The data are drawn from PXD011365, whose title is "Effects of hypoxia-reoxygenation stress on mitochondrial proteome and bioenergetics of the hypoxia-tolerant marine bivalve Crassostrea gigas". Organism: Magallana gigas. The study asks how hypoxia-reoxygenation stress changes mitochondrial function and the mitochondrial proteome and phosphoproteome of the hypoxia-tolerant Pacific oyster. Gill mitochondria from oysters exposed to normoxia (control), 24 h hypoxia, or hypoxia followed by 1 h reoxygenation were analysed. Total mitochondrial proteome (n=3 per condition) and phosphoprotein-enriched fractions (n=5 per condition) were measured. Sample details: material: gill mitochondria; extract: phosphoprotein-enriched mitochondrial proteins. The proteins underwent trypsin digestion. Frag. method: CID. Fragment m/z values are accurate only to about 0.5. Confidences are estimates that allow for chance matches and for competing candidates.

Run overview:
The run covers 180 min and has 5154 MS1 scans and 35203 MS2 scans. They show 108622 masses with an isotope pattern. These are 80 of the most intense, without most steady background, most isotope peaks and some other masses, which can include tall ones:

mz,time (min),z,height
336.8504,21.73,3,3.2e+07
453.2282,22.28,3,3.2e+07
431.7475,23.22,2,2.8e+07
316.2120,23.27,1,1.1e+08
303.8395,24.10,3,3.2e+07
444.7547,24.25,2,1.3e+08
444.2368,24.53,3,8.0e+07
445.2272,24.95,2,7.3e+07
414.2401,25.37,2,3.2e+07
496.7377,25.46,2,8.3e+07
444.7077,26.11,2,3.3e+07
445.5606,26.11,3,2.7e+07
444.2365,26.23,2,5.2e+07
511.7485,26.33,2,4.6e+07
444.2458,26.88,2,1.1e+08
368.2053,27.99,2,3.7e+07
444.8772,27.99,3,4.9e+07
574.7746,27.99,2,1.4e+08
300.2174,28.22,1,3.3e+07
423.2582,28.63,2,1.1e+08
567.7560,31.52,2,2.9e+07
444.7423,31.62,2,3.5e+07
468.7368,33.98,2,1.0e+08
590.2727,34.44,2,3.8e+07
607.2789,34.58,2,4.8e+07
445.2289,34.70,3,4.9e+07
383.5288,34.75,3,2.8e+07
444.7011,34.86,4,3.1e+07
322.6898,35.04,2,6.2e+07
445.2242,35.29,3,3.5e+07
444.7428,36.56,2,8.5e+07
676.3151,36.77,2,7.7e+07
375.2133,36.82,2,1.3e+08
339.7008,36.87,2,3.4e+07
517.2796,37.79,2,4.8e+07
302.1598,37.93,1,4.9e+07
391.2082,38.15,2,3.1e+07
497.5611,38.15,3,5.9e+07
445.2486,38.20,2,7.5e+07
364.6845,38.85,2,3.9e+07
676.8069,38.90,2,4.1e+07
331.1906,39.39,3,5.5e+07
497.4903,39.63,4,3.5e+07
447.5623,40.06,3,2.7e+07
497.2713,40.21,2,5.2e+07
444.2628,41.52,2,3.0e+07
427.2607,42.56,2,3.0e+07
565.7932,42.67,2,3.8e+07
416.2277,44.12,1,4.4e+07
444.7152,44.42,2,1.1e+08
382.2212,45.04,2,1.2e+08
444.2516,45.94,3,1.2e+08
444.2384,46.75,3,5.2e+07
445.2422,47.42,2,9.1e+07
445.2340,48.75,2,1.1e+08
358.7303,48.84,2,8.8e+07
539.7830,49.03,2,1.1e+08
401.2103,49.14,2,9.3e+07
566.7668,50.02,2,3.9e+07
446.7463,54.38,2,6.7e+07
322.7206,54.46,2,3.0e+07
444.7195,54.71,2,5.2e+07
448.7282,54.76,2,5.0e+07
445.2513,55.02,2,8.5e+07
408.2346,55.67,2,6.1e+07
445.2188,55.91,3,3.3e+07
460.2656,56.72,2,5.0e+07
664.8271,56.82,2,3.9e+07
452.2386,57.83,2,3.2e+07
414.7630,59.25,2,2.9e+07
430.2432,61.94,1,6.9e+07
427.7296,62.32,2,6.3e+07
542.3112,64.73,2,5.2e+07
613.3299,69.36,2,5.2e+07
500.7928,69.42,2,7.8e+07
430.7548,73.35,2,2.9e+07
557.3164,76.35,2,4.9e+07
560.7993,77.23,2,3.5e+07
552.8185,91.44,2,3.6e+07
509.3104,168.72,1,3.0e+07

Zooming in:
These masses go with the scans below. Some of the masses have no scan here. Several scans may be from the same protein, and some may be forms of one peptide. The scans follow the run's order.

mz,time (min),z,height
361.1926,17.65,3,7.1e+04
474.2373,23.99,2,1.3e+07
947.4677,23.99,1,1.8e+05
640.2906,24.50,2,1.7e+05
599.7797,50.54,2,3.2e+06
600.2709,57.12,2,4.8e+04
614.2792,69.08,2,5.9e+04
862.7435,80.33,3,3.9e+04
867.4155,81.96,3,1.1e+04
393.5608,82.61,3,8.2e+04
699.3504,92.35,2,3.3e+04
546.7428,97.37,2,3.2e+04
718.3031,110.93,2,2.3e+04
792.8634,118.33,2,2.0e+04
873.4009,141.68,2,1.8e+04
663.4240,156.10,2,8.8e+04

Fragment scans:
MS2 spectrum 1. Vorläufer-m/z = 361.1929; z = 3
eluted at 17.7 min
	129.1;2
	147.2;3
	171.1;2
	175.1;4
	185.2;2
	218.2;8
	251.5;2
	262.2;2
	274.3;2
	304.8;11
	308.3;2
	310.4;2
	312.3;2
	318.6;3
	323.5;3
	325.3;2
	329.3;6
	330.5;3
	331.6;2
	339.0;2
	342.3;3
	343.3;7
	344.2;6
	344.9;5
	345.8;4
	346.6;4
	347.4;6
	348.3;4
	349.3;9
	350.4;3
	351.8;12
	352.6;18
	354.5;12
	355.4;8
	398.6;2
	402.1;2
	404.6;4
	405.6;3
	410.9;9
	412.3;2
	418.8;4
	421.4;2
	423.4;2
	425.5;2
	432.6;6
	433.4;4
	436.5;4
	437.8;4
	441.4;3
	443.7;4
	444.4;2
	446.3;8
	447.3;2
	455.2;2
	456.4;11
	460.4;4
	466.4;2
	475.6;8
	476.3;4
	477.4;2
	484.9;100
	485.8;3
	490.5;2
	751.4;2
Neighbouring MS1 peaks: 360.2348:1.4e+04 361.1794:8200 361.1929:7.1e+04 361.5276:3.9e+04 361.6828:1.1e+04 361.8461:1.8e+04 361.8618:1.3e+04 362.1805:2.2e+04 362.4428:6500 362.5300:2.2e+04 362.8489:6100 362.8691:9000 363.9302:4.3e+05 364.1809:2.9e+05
Annotation: y1 +K = 147.2, y2 +A = 218.2, y4 +VE = 446.3, y8^2+ = 456.4, y8^3+ = 304.8, y9^2+ +G = 484.9, y4 isotope = 447.3
Top hit: IGDHNVVEAK (secure, 99%)
Protein: Dynactin subunit 6 (A0A8W8NWW0, Magallana gigas)

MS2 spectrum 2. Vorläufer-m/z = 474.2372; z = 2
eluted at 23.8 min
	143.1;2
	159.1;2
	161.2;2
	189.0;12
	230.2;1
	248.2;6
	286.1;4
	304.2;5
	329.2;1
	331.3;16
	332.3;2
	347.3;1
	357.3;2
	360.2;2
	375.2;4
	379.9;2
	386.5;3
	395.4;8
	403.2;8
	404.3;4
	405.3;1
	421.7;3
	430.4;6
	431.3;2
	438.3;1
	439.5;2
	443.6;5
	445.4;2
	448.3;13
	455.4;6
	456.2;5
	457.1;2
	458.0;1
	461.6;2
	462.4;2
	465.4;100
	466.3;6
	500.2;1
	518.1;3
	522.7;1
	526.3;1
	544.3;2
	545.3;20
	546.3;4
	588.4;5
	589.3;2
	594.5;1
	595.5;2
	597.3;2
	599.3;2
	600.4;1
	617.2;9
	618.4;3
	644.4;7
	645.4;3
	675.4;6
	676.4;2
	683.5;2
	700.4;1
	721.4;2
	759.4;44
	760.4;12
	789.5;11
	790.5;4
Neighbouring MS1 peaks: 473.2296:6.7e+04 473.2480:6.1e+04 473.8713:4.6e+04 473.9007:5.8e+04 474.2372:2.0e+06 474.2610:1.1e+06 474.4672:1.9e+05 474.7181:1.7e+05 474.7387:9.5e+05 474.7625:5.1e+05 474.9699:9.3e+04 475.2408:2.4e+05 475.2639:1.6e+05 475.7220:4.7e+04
Annotation: y3 +PSK = 331.3, y4 +V = 430.4, y5 +D = 545.3, y6 +V = 644.4, y7 +D = 759.4, b2 +ST = 189.0, b3 +D = 304.2, b4 +V = 403.2, b5 +D = 518.1, b6 +V = 617.2, b3-H2O = 286.1, b6-H2O = 599.3, a2 = 161.2, precursor-H2O^2+ = 465.4, y4 isotope = 431.3, y5 isotope = 546.3, b6 isotope = 618.4, y6 isotope = 645.4, y7 isotope = 760.4
Top hit: STDVDVPSK (secure, 99%)
Protein: ATP synthase-coupling factor 6, mitochondrial (A0A8W8L2N3, Magallana gigas)

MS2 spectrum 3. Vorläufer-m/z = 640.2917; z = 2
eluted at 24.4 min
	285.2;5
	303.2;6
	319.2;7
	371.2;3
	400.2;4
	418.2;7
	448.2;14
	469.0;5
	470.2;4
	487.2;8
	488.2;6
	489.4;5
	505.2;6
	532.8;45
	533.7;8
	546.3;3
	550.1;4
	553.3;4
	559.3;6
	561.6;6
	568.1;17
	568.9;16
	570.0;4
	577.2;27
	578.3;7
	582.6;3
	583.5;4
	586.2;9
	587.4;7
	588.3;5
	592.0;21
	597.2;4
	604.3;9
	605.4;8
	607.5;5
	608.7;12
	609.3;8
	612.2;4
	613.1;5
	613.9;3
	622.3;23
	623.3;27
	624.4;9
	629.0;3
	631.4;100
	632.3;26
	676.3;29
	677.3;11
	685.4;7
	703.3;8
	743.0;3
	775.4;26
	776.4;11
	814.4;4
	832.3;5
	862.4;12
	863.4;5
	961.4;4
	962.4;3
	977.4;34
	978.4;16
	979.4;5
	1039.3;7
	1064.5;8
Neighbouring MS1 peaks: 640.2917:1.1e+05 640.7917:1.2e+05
Annotation: y3 +GSR = 319.2, y4 +E = 448.2, y5 +E = 577.2, y6 +V = 676.3, y7 +V = 775.4, y8 +S = 862.4, y9 +N[Deamidated] = 977.4, y10 +S = 1064.5, y10^2+ = 532.8, b4 = 303.2, b5 +N[Deamidated] = 418.2, b6 +S = 505.2, b7 +V = 604.3, b8 +V = 703.3, b9 +E = 832.3, b10 +E = 961.4, b4-H2O = 285.2, b5-H2O = 400.2, b6-H2O = 487.2, b7-H2O = 586.2, b8-H2O = 685.4, b9-H2O = 814.4, precursor-H2O^2+ = 631.4, y5 isotope = 578.3, y6 isotope = 677.3, y7 isotope = 776.4, y8 isotope = 863.4, y9 isotope = 978.4
Top hit: SGASN[Deamidated]SVVEEGSR (secure, 98%)
Protein: Actin-modulator (CGI_10002689, K1PE57, Magallana gigas)

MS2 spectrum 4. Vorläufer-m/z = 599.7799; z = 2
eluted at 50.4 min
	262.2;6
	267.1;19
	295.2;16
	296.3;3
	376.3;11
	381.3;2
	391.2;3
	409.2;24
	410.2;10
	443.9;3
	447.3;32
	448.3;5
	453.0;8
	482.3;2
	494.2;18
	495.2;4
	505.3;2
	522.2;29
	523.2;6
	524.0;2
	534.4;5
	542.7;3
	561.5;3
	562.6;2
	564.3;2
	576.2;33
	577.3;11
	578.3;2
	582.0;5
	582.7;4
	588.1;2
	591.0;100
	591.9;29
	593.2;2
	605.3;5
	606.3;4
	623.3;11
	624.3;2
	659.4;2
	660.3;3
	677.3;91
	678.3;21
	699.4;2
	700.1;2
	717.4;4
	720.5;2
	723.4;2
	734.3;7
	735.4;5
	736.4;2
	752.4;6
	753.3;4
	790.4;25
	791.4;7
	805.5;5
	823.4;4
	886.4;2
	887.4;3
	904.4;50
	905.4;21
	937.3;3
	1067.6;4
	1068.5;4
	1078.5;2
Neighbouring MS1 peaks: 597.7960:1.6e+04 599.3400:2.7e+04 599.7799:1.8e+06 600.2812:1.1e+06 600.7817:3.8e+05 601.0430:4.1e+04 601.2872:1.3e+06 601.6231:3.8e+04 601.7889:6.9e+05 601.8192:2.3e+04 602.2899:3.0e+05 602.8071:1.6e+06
Annotation: y2 +SR = 262.2, y3 +N = 376.3, y4 +A = 447.3, y5 +E = 576.2, y6 +T = 677.3, y7 +L = 790.4, y8 +N = 904.4, y9 +Y = 1067.6, y9^2+ = 534.4, b2 +MY = 295.2, b3 +N = 409.2, b4 +L = 522.2, b5 +T = 623.3, b6 +E = 752.4, b7 +A = 823.4, y6-H2O = 659.4, y6-NH3 = 660.3, y8-H2O = 886.4, y8-NH3 = 887.4, b3-H2O = 391.2, b4-NH3 = 505.3, b5-H2O = 605.3, b6-H2O = 734.3, a2 = 267.1, a3 = 381.3, a4 = 494.2, precursor-H2O^2+ = 591.0, y4 isotope = 448.3, b4 isotope = 523.2, y5 isotope = 577.3, b5 isotope = 624.3, y6 isotope = 678.3, y7 isotope = 791.4, y8 isotope = 905.4
Top hit: MYNLTEANSR (secure, 99%)
Protein: ATP synthase-coupling factor 6, mitochondrial (A0A8W8L2N3, Magallana gigas)

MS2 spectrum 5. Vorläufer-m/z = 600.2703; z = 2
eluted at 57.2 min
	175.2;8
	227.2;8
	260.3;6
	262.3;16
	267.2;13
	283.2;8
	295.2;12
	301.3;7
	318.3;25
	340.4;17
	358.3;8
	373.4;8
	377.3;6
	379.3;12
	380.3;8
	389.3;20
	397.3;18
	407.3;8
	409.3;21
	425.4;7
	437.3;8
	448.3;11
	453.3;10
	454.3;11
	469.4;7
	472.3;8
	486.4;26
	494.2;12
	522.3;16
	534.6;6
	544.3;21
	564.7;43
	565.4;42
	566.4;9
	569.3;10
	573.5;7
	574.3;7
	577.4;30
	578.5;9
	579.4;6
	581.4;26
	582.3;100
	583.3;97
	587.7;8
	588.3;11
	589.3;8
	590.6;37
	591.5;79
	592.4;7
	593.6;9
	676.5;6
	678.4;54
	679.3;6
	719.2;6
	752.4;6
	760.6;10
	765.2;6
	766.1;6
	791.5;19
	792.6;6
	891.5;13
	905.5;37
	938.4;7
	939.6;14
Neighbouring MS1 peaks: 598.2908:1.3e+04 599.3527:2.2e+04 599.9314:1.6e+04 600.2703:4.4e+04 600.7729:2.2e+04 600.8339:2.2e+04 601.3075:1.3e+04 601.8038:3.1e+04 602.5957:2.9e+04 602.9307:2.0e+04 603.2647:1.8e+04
Against scan 4, this peptide measures about 0.98 Da heavier. The peaks in common include that scan's b2, b3, b4, b6 and y2.
Annotation: y1 +R = 175.2, y2 +S = 262.3, y3 +N[Deamidated] = 377.3, y4 +A = 448.3, y5 +E = 577.4, y6 +T = 678.4, y7 +L = 791.5, y8 +N = 905.5, y8^2+ = 453.3, b2 +MY = 295.2, b3 +N = 409.3, b4 +L = 522.3, b6 +TE = 752.4, b8 +AN[Deamidated] = 938.4, a2 = 267.2, precursor-H2O^2+ = 591.5, y5 isotope = 578.5, y6 isotope = 679.3, y7 isotope = 792.6
Top hit: MYNLTEAN[Deamidated]SR (secure, 99%)
Protein: ATP synthase-coupling factor 6, mitochondrial (A0A8W8L2N3, Magallana gigas)

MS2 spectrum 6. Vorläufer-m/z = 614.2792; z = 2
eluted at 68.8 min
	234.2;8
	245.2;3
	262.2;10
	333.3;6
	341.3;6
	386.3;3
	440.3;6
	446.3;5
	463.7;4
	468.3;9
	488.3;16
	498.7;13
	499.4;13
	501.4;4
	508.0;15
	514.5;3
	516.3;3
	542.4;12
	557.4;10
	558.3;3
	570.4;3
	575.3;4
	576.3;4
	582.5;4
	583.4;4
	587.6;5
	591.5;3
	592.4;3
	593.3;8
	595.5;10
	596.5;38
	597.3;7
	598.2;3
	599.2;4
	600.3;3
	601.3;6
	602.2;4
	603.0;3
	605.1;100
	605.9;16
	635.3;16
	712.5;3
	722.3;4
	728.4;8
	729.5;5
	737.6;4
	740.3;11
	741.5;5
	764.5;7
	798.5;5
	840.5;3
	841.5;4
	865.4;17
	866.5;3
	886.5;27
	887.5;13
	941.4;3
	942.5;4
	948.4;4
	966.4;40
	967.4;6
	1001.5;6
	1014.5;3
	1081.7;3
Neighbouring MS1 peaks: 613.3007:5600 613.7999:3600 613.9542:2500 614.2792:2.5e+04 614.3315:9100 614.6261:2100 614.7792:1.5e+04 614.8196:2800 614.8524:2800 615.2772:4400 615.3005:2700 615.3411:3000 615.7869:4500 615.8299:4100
Annotation: y4 = 488.3, y5 +F = 635.3, y6 +E = 764.5, y7 +T = 865.4, y9^2+ +FT = 557.4, b5 = 593.3, b6 +F = 740.3, b4-H2O = 446.3, b5-H2O = 575.3, b6-H2O = 722.3, a2 = 234.2, y2 or b2 = 262.2, y8 or b8 = 966.4, precursor-H2O^2+ = 605.1, b6 isotope = 741.5, y7 isotope = 866.5
Top hit: NFTTEFPEDK (secure, 99%)
Protein: ATP synthase-coupling factor 6, mitochondrial (A0A8W8L2N3, Magallana gigas)

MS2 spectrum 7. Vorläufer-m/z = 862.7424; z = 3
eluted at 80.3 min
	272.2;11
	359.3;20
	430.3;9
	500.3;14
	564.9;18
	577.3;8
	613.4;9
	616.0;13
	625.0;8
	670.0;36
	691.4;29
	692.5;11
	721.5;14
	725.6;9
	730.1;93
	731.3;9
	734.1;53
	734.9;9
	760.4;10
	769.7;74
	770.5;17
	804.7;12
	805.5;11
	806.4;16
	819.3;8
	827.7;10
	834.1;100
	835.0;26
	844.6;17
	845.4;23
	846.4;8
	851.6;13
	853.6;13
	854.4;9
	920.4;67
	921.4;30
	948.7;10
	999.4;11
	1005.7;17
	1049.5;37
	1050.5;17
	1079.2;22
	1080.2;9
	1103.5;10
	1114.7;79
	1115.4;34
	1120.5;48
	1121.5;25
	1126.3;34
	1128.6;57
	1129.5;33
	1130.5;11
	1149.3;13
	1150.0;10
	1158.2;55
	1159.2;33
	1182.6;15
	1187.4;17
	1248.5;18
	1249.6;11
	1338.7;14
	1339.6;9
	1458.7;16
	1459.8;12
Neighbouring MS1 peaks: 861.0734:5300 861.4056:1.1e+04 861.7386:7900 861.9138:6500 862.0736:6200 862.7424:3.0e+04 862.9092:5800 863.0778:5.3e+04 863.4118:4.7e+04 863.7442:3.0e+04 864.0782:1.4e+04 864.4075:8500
Annotation: y2 +PR = 272.2, y3 +S = 359.3, y4 +A = 430.3, y5 +F = 577.3, y6 +N = 691.4, y7 +D = 806.4, y9 +GG = 920.4, y10 +E = 1049.5, y11 +A = 1120.5, y12 +Q = 1248.5, y12^2+ = 625.0, y14 +PI = 1458.7, y14^2+ = 730.1, y22^2+ = 1187.4, b9 = 999.4, b9^2+ = 500.3, b10 +E = 1128.6, b10^2+ = 564.9, b11^2+ +P = 613.4, b12 +I = 1338.7, b12^2+ = 670.0, b13^2+ +Q = 734.1, b14^2+ +A = 769.7, b15^2+ +E = 834.1, b18^2+ +GGD = 948.7, b19^2+ +N = 1005.7, b20^2+ +F = 1079.2, b21^2+ +A = 1114.7, b22^2+ +S = 1158.2, y8-H2O = 845.4, y11-NH3 = 1103.5, y12-H2O^2+ = 616.0, b14-H2O^2+ = 760.4, b16-H2O^2+ = 853.6, b22-H2O^2+ = 1149.3, y6 isotope = 692.5, y9 isotope = 921.4, y10 isotope = 1050.5, y11 isotope = 1121.5, b10 isotope = 1129.5, y12 isotope = 1249.6, b12 isotope = 1339.6, y14 isotope = 1459.8
Top hit: GRPVVGC[Carbamidomethyl]C[Carbamidomethyl]IEPIQAEGGDNFASPR (secure, 99%)
Protein: (S)-3-amino-2-methylpropionate transaminase (CGI_10025808, K1QXS3, Magallana gigas)

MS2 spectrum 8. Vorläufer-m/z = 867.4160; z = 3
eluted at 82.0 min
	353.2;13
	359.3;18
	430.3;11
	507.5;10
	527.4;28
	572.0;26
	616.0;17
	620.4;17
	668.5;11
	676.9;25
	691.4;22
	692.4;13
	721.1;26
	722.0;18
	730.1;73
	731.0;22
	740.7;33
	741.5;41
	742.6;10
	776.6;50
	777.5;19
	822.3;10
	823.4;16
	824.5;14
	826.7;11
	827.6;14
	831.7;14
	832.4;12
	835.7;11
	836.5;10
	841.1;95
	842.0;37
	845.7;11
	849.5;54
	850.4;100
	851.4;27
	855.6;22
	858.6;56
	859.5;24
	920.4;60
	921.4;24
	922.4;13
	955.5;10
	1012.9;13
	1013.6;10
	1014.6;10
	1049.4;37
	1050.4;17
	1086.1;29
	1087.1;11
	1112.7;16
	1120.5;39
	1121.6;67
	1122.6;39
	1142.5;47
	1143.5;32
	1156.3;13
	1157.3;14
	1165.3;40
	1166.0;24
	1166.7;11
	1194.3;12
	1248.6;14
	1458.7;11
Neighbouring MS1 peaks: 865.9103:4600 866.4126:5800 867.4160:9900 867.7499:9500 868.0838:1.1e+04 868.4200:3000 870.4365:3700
Compared with scan 7, the neutral mass is about 14.02 Da heavier. Recurring here: that scan's y4, y6, y9, y10, y11, y12, y14 and y14^2+. Shifted by that mass, divided by the ion's charge: scan 7's b9 to 1013.6, b9^2+ to 507.5, b10 to 1142.5, b10^2+ to 572.0, b11^2+ to 620.4.
Annotation: y3 +SPR = 359.3, y4 +A = 430.3, y6 +NF = 691.4, y9 +GGD = 920.4, y10 +E = 1049.4, y11 +A = 1120.5, y12 +Q = 1248.6, y14 +PI = 1458.7, y14^2+ = 730.1, y22^2+ = 1194.3, b9 = 1013.6, b9^2+ = 507.5, b10 +E = 1142.5, b10^2+ = 572.0, b11^2+ +P = 620.4, b12^2+ +I = 676.9, b13^2+ +Q = 740.7, b14^2+ +A = 776.6, b15^2+ +E = 841.1, b18^2+ +GGD = 955.5, b19^2+ +N = 1012.9, b20^2+ +F = 1086.1, b21^2+ +A = 1121.6, b22^2+ +S = 1165.3, b21-H2O^2+ = 1112.7, b22-H2O^2+ = 1156.3, y9 isotope = 921.4, y10 isotope = 1050.4, b10 isotope = 1143.5
Top hit: GRPVVGC[Propionamide]C[Carbamidomethyl]IEPIQAEGGDNFASPR (favoured, 65%)
Protein: (S)-3-amino-2-methylpropionate transaminase (CGI_10025808, K1QXS3, Magallana gigas), if the peptide is right

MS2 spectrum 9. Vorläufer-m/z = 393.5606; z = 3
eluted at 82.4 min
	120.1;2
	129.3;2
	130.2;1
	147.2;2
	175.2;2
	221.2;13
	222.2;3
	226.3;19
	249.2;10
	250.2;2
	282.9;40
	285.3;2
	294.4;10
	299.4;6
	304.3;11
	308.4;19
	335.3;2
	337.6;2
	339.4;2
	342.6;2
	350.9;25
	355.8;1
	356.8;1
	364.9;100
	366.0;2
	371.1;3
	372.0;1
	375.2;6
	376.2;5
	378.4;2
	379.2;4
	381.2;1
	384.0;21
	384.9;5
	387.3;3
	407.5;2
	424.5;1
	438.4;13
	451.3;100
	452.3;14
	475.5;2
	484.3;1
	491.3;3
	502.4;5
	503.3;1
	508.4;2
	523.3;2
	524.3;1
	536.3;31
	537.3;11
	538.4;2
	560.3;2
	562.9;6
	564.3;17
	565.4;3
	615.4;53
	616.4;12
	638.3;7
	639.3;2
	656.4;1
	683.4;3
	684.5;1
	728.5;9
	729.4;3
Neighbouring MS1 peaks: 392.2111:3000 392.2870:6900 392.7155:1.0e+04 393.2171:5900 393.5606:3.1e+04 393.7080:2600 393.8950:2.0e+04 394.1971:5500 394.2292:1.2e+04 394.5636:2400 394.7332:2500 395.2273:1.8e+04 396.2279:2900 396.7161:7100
Annotation: y3 +FER = 451.3, y3^2+ = 226.3, y4 +I = 564.3, y4^2+ = 282.9, b4 = 502.4, b5 +L = 615.4, b5^2+ = 308.4, b6 +I = 728.5, b6^2+ = 364.9, y2 or b2 = 304.3, y7^2+ or b7^2+ = 438.4, y3 isotope = 452.3, b4 isotope = 503.3, y4 isotope = 565.4, b5 isotope = 616.4, b6 isotope = 729.4
Top hit: FRPTLIFER (secure, 99%)
Protein: (S)-3-amino-2-methylpropionate transaminase (CGI_10025808, K1QXS3, Magallana gigas)

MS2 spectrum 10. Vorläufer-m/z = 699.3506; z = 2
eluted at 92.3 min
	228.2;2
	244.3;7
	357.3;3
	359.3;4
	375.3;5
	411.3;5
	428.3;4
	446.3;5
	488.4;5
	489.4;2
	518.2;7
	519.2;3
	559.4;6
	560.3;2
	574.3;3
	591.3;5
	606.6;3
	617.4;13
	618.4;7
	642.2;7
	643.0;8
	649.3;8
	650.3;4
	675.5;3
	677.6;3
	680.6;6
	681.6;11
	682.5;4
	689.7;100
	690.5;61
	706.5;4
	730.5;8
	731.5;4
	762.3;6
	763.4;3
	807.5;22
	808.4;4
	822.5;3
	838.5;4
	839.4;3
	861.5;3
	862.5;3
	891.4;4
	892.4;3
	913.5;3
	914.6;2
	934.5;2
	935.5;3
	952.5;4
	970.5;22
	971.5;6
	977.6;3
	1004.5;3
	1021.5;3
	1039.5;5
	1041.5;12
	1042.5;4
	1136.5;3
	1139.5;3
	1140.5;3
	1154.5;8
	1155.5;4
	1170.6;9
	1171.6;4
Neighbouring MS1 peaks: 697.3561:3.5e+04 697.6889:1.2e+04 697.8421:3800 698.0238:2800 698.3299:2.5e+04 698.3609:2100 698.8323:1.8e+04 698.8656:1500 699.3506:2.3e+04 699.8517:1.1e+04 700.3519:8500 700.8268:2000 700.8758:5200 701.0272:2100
Annotation: y2 +PK = 244.3, y3 +D = 359.3, y4 +S = 446.3, y5 +L = 559.4, y6 +F = 706.5, y7 +T = 807.5, y8 +Y = 970.5, y9 +A = 1041.5, y10 +E = 1170.6, y11^2+ +N = 643.0, b2 +LN = 228.2, b3 +E = 357.3, b5 +AY = 591.3, b9 = 1039.5, b10 +D = 1154.5, b5-NH3 = 574.3, b7-NH3 = 822.5, b8-H2O = 934.5, b8-NH3 = 935.5, b9-H2O = 1021.5, b10-H2O = 1136.5, y5 isotope = 560.3, y7 isotope = 808.4, y8 isotope = 971.5, y9 isotope = 1042.5, b10 isotope = 1155.5, y10 isotope = 1171.6
Top hit: LNEAYTFLSDPK (secure, 99%)
Protein: J domain-containing protein (A0A8W8HP98, Magallana gigas)

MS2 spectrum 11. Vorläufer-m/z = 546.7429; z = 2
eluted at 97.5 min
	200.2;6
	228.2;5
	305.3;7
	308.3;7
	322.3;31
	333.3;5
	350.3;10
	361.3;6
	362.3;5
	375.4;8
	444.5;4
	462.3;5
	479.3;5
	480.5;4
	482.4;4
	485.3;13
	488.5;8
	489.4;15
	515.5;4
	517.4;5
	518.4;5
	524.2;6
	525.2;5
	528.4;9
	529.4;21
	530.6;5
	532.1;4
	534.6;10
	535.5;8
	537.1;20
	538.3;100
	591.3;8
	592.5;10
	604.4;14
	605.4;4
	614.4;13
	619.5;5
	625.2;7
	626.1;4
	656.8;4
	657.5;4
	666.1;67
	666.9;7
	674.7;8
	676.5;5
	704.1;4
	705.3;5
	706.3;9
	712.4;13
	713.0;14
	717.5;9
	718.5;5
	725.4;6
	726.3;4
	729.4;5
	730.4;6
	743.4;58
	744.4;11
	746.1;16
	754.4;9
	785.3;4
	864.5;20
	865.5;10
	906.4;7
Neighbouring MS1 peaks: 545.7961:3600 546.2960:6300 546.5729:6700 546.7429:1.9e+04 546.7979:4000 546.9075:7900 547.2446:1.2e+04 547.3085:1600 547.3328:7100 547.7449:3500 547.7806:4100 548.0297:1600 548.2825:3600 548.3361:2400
Annotation: y2 +FR = 322.3, y3 +Y = 485.3, y4 +E = 614.4, y5 +E = 743.4, y6 +Y = 906.4, b2 +WY = 350.3, b3 +E = 479.3, y2-NH3 = 305.3, y5-H2O = 725.4, y5 isotope = 744.4
Top hit: WYEEYFR (secure, 99%)
Protein: Metabotropic glutamate receptor 2 (CGI_10007225, K1QQK5, Magallana gigas)

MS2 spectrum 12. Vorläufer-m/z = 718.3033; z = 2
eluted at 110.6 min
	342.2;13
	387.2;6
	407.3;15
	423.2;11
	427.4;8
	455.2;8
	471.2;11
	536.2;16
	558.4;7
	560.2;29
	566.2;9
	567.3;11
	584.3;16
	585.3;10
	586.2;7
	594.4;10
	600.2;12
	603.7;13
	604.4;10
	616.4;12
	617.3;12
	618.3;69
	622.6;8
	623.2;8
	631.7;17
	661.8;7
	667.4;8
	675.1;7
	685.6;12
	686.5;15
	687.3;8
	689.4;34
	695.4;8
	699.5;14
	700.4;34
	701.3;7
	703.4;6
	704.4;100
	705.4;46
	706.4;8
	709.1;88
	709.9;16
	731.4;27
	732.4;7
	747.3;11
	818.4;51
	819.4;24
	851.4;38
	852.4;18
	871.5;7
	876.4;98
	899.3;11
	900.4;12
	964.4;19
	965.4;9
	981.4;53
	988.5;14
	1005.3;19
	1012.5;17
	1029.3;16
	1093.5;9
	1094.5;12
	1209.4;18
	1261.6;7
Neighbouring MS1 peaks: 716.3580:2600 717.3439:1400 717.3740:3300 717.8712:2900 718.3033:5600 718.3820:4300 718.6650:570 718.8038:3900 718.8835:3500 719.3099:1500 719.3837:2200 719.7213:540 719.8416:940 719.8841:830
Annotation: y3 +TMR = 407.3, y4 +E = 536.2, y6 +PW = 819.4, y7 +G = 876.4, y8 +E = 1005.3, y9^2+ +Q = 567.3, b4 = 560.2, b7 +GPW = 900.4, b8 +E = 1029.3, b10 +TM = 1261.6, y9-H2O^2+ = 558.4, b5-NH3 = 600.2, precursor-H2O^2+ = 709.1
Top hit: [Acetyl]-MEQEGPWETMR (secure, 99%)
Protein: Neuronal membrane glycoprotein M6-b (A0A8W8KJ63, Magallana gigas)

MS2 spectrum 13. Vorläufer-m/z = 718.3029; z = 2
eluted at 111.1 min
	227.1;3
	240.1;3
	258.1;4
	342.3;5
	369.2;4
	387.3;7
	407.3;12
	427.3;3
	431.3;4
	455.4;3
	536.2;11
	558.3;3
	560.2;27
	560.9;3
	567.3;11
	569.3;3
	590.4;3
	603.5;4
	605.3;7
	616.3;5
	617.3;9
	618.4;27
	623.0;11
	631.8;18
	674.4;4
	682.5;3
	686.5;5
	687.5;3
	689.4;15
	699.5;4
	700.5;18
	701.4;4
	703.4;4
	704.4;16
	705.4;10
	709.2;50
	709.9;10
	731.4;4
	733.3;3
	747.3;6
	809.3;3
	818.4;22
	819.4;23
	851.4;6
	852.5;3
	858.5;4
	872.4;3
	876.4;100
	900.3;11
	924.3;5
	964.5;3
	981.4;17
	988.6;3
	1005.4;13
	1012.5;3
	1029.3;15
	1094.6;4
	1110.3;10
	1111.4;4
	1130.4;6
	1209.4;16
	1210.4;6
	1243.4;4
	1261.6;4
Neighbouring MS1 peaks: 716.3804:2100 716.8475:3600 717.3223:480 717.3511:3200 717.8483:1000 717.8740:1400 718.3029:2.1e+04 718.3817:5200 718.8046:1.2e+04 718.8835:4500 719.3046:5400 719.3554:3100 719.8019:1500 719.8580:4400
Same precursor as scan 12. Recurring here: scan 12's b7, b8, y3, y4, y6, y7, y8 and y9^2+.
Annotation: y3 +TMR = 407.3, y4 +E = 536.2, y6 +PW = 819.4, y7 +G = 876.4, y8 +E = 1005.4, y9^2+ +Q = 567.3, y10^2+ +E = 631.8, b3 +[Acetyl]-MEQ = 431.3, b4 +E = 560.2, b5 +G = 617.3, b7 +PW = 900.3, b8 +E = 1029.3, b9 +T = 1130.4, y7-H2O = 858.5, y10-H2O^2+ = 623.0, b10-H2O = 1243.4, a7 = 872.4, precursor-H2O^2+ = 709.2
Top hit: [Acetyl]-MEQEGPWETMR (secure, 99%)
Protein: Neuronal membrane glycoprotein M6-b (A0A8W8KJ63, Magallana gigas)

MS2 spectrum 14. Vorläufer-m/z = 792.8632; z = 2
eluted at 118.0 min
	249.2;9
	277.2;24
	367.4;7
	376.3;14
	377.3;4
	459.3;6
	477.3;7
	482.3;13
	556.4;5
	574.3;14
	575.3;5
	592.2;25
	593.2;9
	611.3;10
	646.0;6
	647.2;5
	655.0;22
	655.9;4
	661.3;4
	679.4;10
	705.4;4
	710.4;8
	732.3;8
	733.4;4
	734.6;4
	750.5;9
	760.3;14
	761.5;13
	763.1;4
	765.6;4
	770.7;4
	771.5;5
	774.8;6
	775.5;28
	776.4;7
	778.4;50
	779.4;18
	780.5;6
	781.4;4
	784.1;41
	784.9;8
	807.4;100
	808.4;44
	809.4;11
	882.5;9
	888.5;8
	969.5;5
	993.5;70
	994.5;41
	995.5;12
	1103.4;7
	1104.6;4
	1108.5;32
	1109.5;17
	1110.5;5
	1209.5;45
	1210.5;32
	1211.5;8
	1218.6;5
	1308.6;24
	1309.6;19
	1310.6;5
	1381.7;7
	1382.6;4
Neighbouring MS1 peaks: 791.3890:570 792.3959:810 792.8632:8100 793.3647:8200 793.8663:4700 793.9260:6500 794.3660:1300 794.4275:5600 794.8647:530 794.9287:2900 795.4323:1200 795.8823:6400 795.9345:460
Annotation: y3 +YGK = 367.4, y4 +D = 482.3, y5 +E = 611.3, y6 +V = 710.4, y7 +P = 807.4, y8 +W = 993.5, y9 +D = 1108.5, y10 +T = 1209.5, y11 +V = 1308.6, y11^2+ = 655.0, b2 +FE = 277.2, b3 +V = 376.3, b4 +T = 477.3, b5 +D = 592.2, b6 +W = 778.4, b9 +PVE = 1103.4, b10 +D = 1218.6, b11 +Y = 1381.7, y11-H2O^2+ = 646.0, b4-H2O = 459.3, b5-H2O = 574.3, b6-H2O = 760.3, a2 = 249.2, precursor-H2O^2+ = 784.1, b3 isotope = 377.3, b6 isotope = 779.4, y7 isotope = 808.4, y8 isotope = 994.5, b9 isotope = 1104.6, y9 isotope = 1109.5, y10 isotope = 1210.5, y11 isotope = 1309.6, b11 isotope = 1382.6
Top hit: FEVTDWPVEDYGK (secure, 99%)
Protein: Actin-modulator (CGI_10002689, K1PE57, Magallana gigas)

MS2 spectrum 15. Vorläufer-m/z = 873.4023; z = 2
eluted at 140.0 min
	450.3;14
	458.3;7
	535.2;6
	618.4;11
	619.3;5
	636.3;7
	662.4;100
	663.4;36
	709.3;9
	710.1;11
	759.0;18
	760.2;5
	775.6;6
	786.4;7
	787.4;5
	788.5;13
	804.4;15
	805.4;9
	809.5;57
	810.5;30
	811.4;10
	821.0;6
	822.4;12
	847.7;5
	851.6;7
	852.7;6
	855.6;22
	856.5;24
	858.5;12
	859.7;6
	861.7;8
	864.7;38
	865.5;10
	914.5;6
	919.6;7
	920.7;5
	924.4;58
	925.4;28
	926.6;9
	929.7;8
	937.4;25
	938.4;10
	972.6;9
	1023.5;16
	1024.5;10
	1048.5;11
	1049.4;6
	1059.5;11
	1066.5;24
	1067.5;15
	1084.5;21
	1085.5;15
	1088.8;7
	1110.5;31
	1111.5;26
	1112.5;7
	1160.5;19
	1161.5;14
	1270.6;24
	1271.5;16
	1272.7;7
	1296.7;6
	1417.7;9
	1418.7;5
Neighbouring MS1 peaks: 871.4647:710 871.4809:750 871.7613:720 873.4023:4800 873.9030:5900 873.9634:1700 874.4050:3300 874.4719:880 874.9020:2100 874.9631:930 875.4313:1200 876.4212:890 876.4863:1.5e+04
Annotation: y4 = 450.3, y6 +PD = 662.4, y7 +F = 809.5, y8 +D = 924.4, y9 +V = 1023.5, y10 +S = 1110.5, y11 +C[Carbamidomethyl] = 1270.6, y12 +F = 1417.7, y12^2+ = 709.3, y14^2+ +GT = 788.5, b6 = 636.3, b8 +SV = 822.4, b9 +D = 937.4, b10 +F = 1084.5, b12 +PD = 1296.7, b5-H2O = 458.3, b6-H2O = 618.4, b8-H2O = 804.4, b9-H2O = 919.6, b10-H2O = 1066.5, precursor-H2O^2+ = 864.7, b6-H2O isotope = 619.3, y6 isotope = 663.4, b8-H2O isotope = 805.4, y7 isotope = 810.5, y8 isotope = 925.4, b9 isotope = 938.4, y9 isotope = 1024.5, b10-H2O isotope = 1067.5, b10 isotope = 1085.5, y10 isotope = 1111.5, y11 isotope = 1271.5, y12 isotope = 1418.7
Top hit: GLGTFC[Carbamidomethyl]SVDFPDGAFR (secure, 99%)
Protein: (S)-3-amino-2-methylpropionate transaminase (CGI_10025808, K1QXS3, Magallana gigas)

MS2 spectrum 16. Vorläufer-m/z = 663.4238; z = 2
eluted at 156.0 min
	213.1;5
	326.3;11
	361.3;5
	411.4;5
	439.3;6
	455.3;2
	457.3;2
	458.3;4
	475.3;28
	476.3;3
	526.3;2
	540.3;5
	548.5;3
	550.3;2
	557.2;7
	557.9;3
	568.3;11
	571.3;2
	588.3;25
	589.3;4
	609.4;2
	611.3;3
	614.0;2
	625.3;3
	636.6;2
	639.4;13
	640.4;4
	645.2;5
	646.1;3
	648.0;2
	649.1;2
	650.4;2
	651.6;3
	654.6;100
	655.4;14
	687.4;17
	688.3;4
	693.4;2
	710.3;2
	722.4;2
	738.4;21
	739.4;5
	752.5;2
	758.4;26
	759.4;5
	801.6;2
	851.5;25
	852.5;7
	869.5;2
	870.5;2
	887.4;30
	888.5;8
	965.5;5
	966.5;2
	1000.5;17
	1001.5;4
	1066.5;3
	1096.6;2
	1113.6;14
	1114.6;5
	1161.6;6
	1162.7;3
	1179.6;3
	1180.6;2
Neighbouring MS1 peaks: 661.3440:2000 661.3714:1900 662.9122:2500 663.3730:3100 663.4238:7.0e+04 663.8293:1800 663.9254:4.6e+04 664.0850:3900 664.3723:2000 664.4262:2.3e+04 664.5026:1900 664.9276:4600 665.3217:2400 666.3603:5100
Annotation: y3 +TIK = 361.3, y4 +N = 475.3, y5 +I = 588.3, y6 +V = 687.4, y7 +A = 758.4, y8 +E = 887.4, y9 +L = 1000.5, y10 +L = 1113.6, y11^2+ +L = 614.0, b2 +VL = 213.1, b3 +L = 326.3, b4 +L = 439.3, b5 +E = 568.3, b6 +A = 639.4, b7 +V = 738.4, b8 +I = 851.5, b9 +N = 965.5, b10 +T = 1066.5, b11 +I = 1179.6, y4-NH3 = 458.3, y8-H2O = 869.5, y8-NH3 = 870.5, b5-H2O = 550.3, b11-H2O = 1161.6, a4 = 411.4, a5 = 540.3, precursor-H2O^2+ = 654.6, precursor-NH3^2+ = 655.4, y4 isotope = 476.3, y5 isotope = 589.3, b6 isotope = 640.4, y6 isotope = 688.3, b7 isotope = 739.4, y7 isotope = 759.4, b8 isotope = 852.5, y8 isotope = 888.5, b9 isotope = 966.5, y9 isotope = 1001.5, y10 isotope = 1114.6, b11 isotope = 1180.6
Top hit: VLLLEAVINTIK (secure, 99%)
Protein: (S)-3-amino-2-methylpropionate transaminase (CGI_10025808, K1QXS3, Magallana gigas)

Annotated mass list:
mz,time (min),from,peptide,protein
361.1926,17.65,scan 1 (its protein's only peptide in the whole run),IGDHNVVEAK,Dynactin subunit 6 (A0A8W8NWW0) (rests on one peptide)
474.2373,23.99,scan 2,STDVDVPSK,"ATP synthase-coupling factor 6, mitochondrial (A0A8W8L2N3)"
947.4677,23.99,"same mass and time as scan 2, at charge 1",STDVDVPSK,"ATP synthase-coupling factor 6, mitochondrial (A0A8W8L2N3)"
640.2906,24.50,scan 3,SGASN[Deamidated]SVVEEGSR,Actin-modulator (K1PE57)
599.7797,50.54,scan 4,MYNLTEANSR,"ATP synthase-coupling factor 6, mitochondrial (A0A8W8L2N3)"
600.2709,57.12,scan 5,MYNLTEAN[Deamidated]SR,"ATP synthase-coupling factor 6, mitochondrial (A0A8W8L2N3)"
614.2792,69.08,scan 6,NFTTEFPEDK,"ATP synthase-coupling factor 6, mitochondrial (A0A8W8L2N3)"
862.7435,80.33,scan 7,GRPVVGC[Carbamidomethyl]C[Carbamidomethyl]IEPIQAEGGDNFASPR,(S)-3-amino-2-methylpropionate transaminase (K1QXS3)
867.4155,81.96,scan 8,GRPVVGC[Propionamide]C[Carbamidomethyl]IEPIQAEGGDNFASPR (uncertain),"(S)-3-amino-2-methylpropionate transaminase (K1QXS3), if the peptide is right"
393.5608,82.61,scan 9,FRPTLIFER,(S)-3-amino-2-methylpropionate transaminase (K1QXS3)
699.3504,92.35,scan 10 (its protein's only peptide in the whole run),LNEAYTFLSDPK,J domain-containing protein (A0A8W8HP98) (rests on one peptide)
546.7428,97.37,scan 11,WYEEYFR,Metabotropic glutamate receptor 2 (K1QQK5)
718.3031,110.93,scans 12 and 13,[Acetyl]-MEQEGPWETMR,Neuronal membrane glycoprotein M6-b (A0A8W8KJ63)
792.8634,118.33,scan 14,FEVTDWPVEDYGK,Actin-modulator (K1PE57)
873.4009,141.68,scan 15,GLGTFC[Carbamidomethyl]SVDFPDGAFR,(S)-3-amino-2-methylpropionate transaminase (K1QXS3)
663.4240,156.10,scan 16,VLLLEAVINTIK,(S)-3-amino-2-methylpropionate transaminase (K1QXS3)

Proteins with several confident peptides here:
- Scans 2, 4, 5 and 6: 3 peptides of ATP synthase-coupling factor 6, mitochondrial (A0A8W8L2N3, Magallana gigas). These scans cover residues 95-104, 128-137 and 162-170 of its 173 residues.
- Scans 3 and 14: 2 peptides of Actin-modulator (CGI_10002689, K1PE57, Magallana gigas). These scans cover residues 56-68 and 232-244 of its 330 residues.
- Scans 7, 9, 15 and 16: 4 peptides of (S)-3-amino-2-methylpropionate transaminase (CGI_10025808, K1QXS3, Magallana gigas). These scans cover residues 226-249, 331-342, 377-392 and 416-424 of its 443 residues. Scan 8 may belong here too.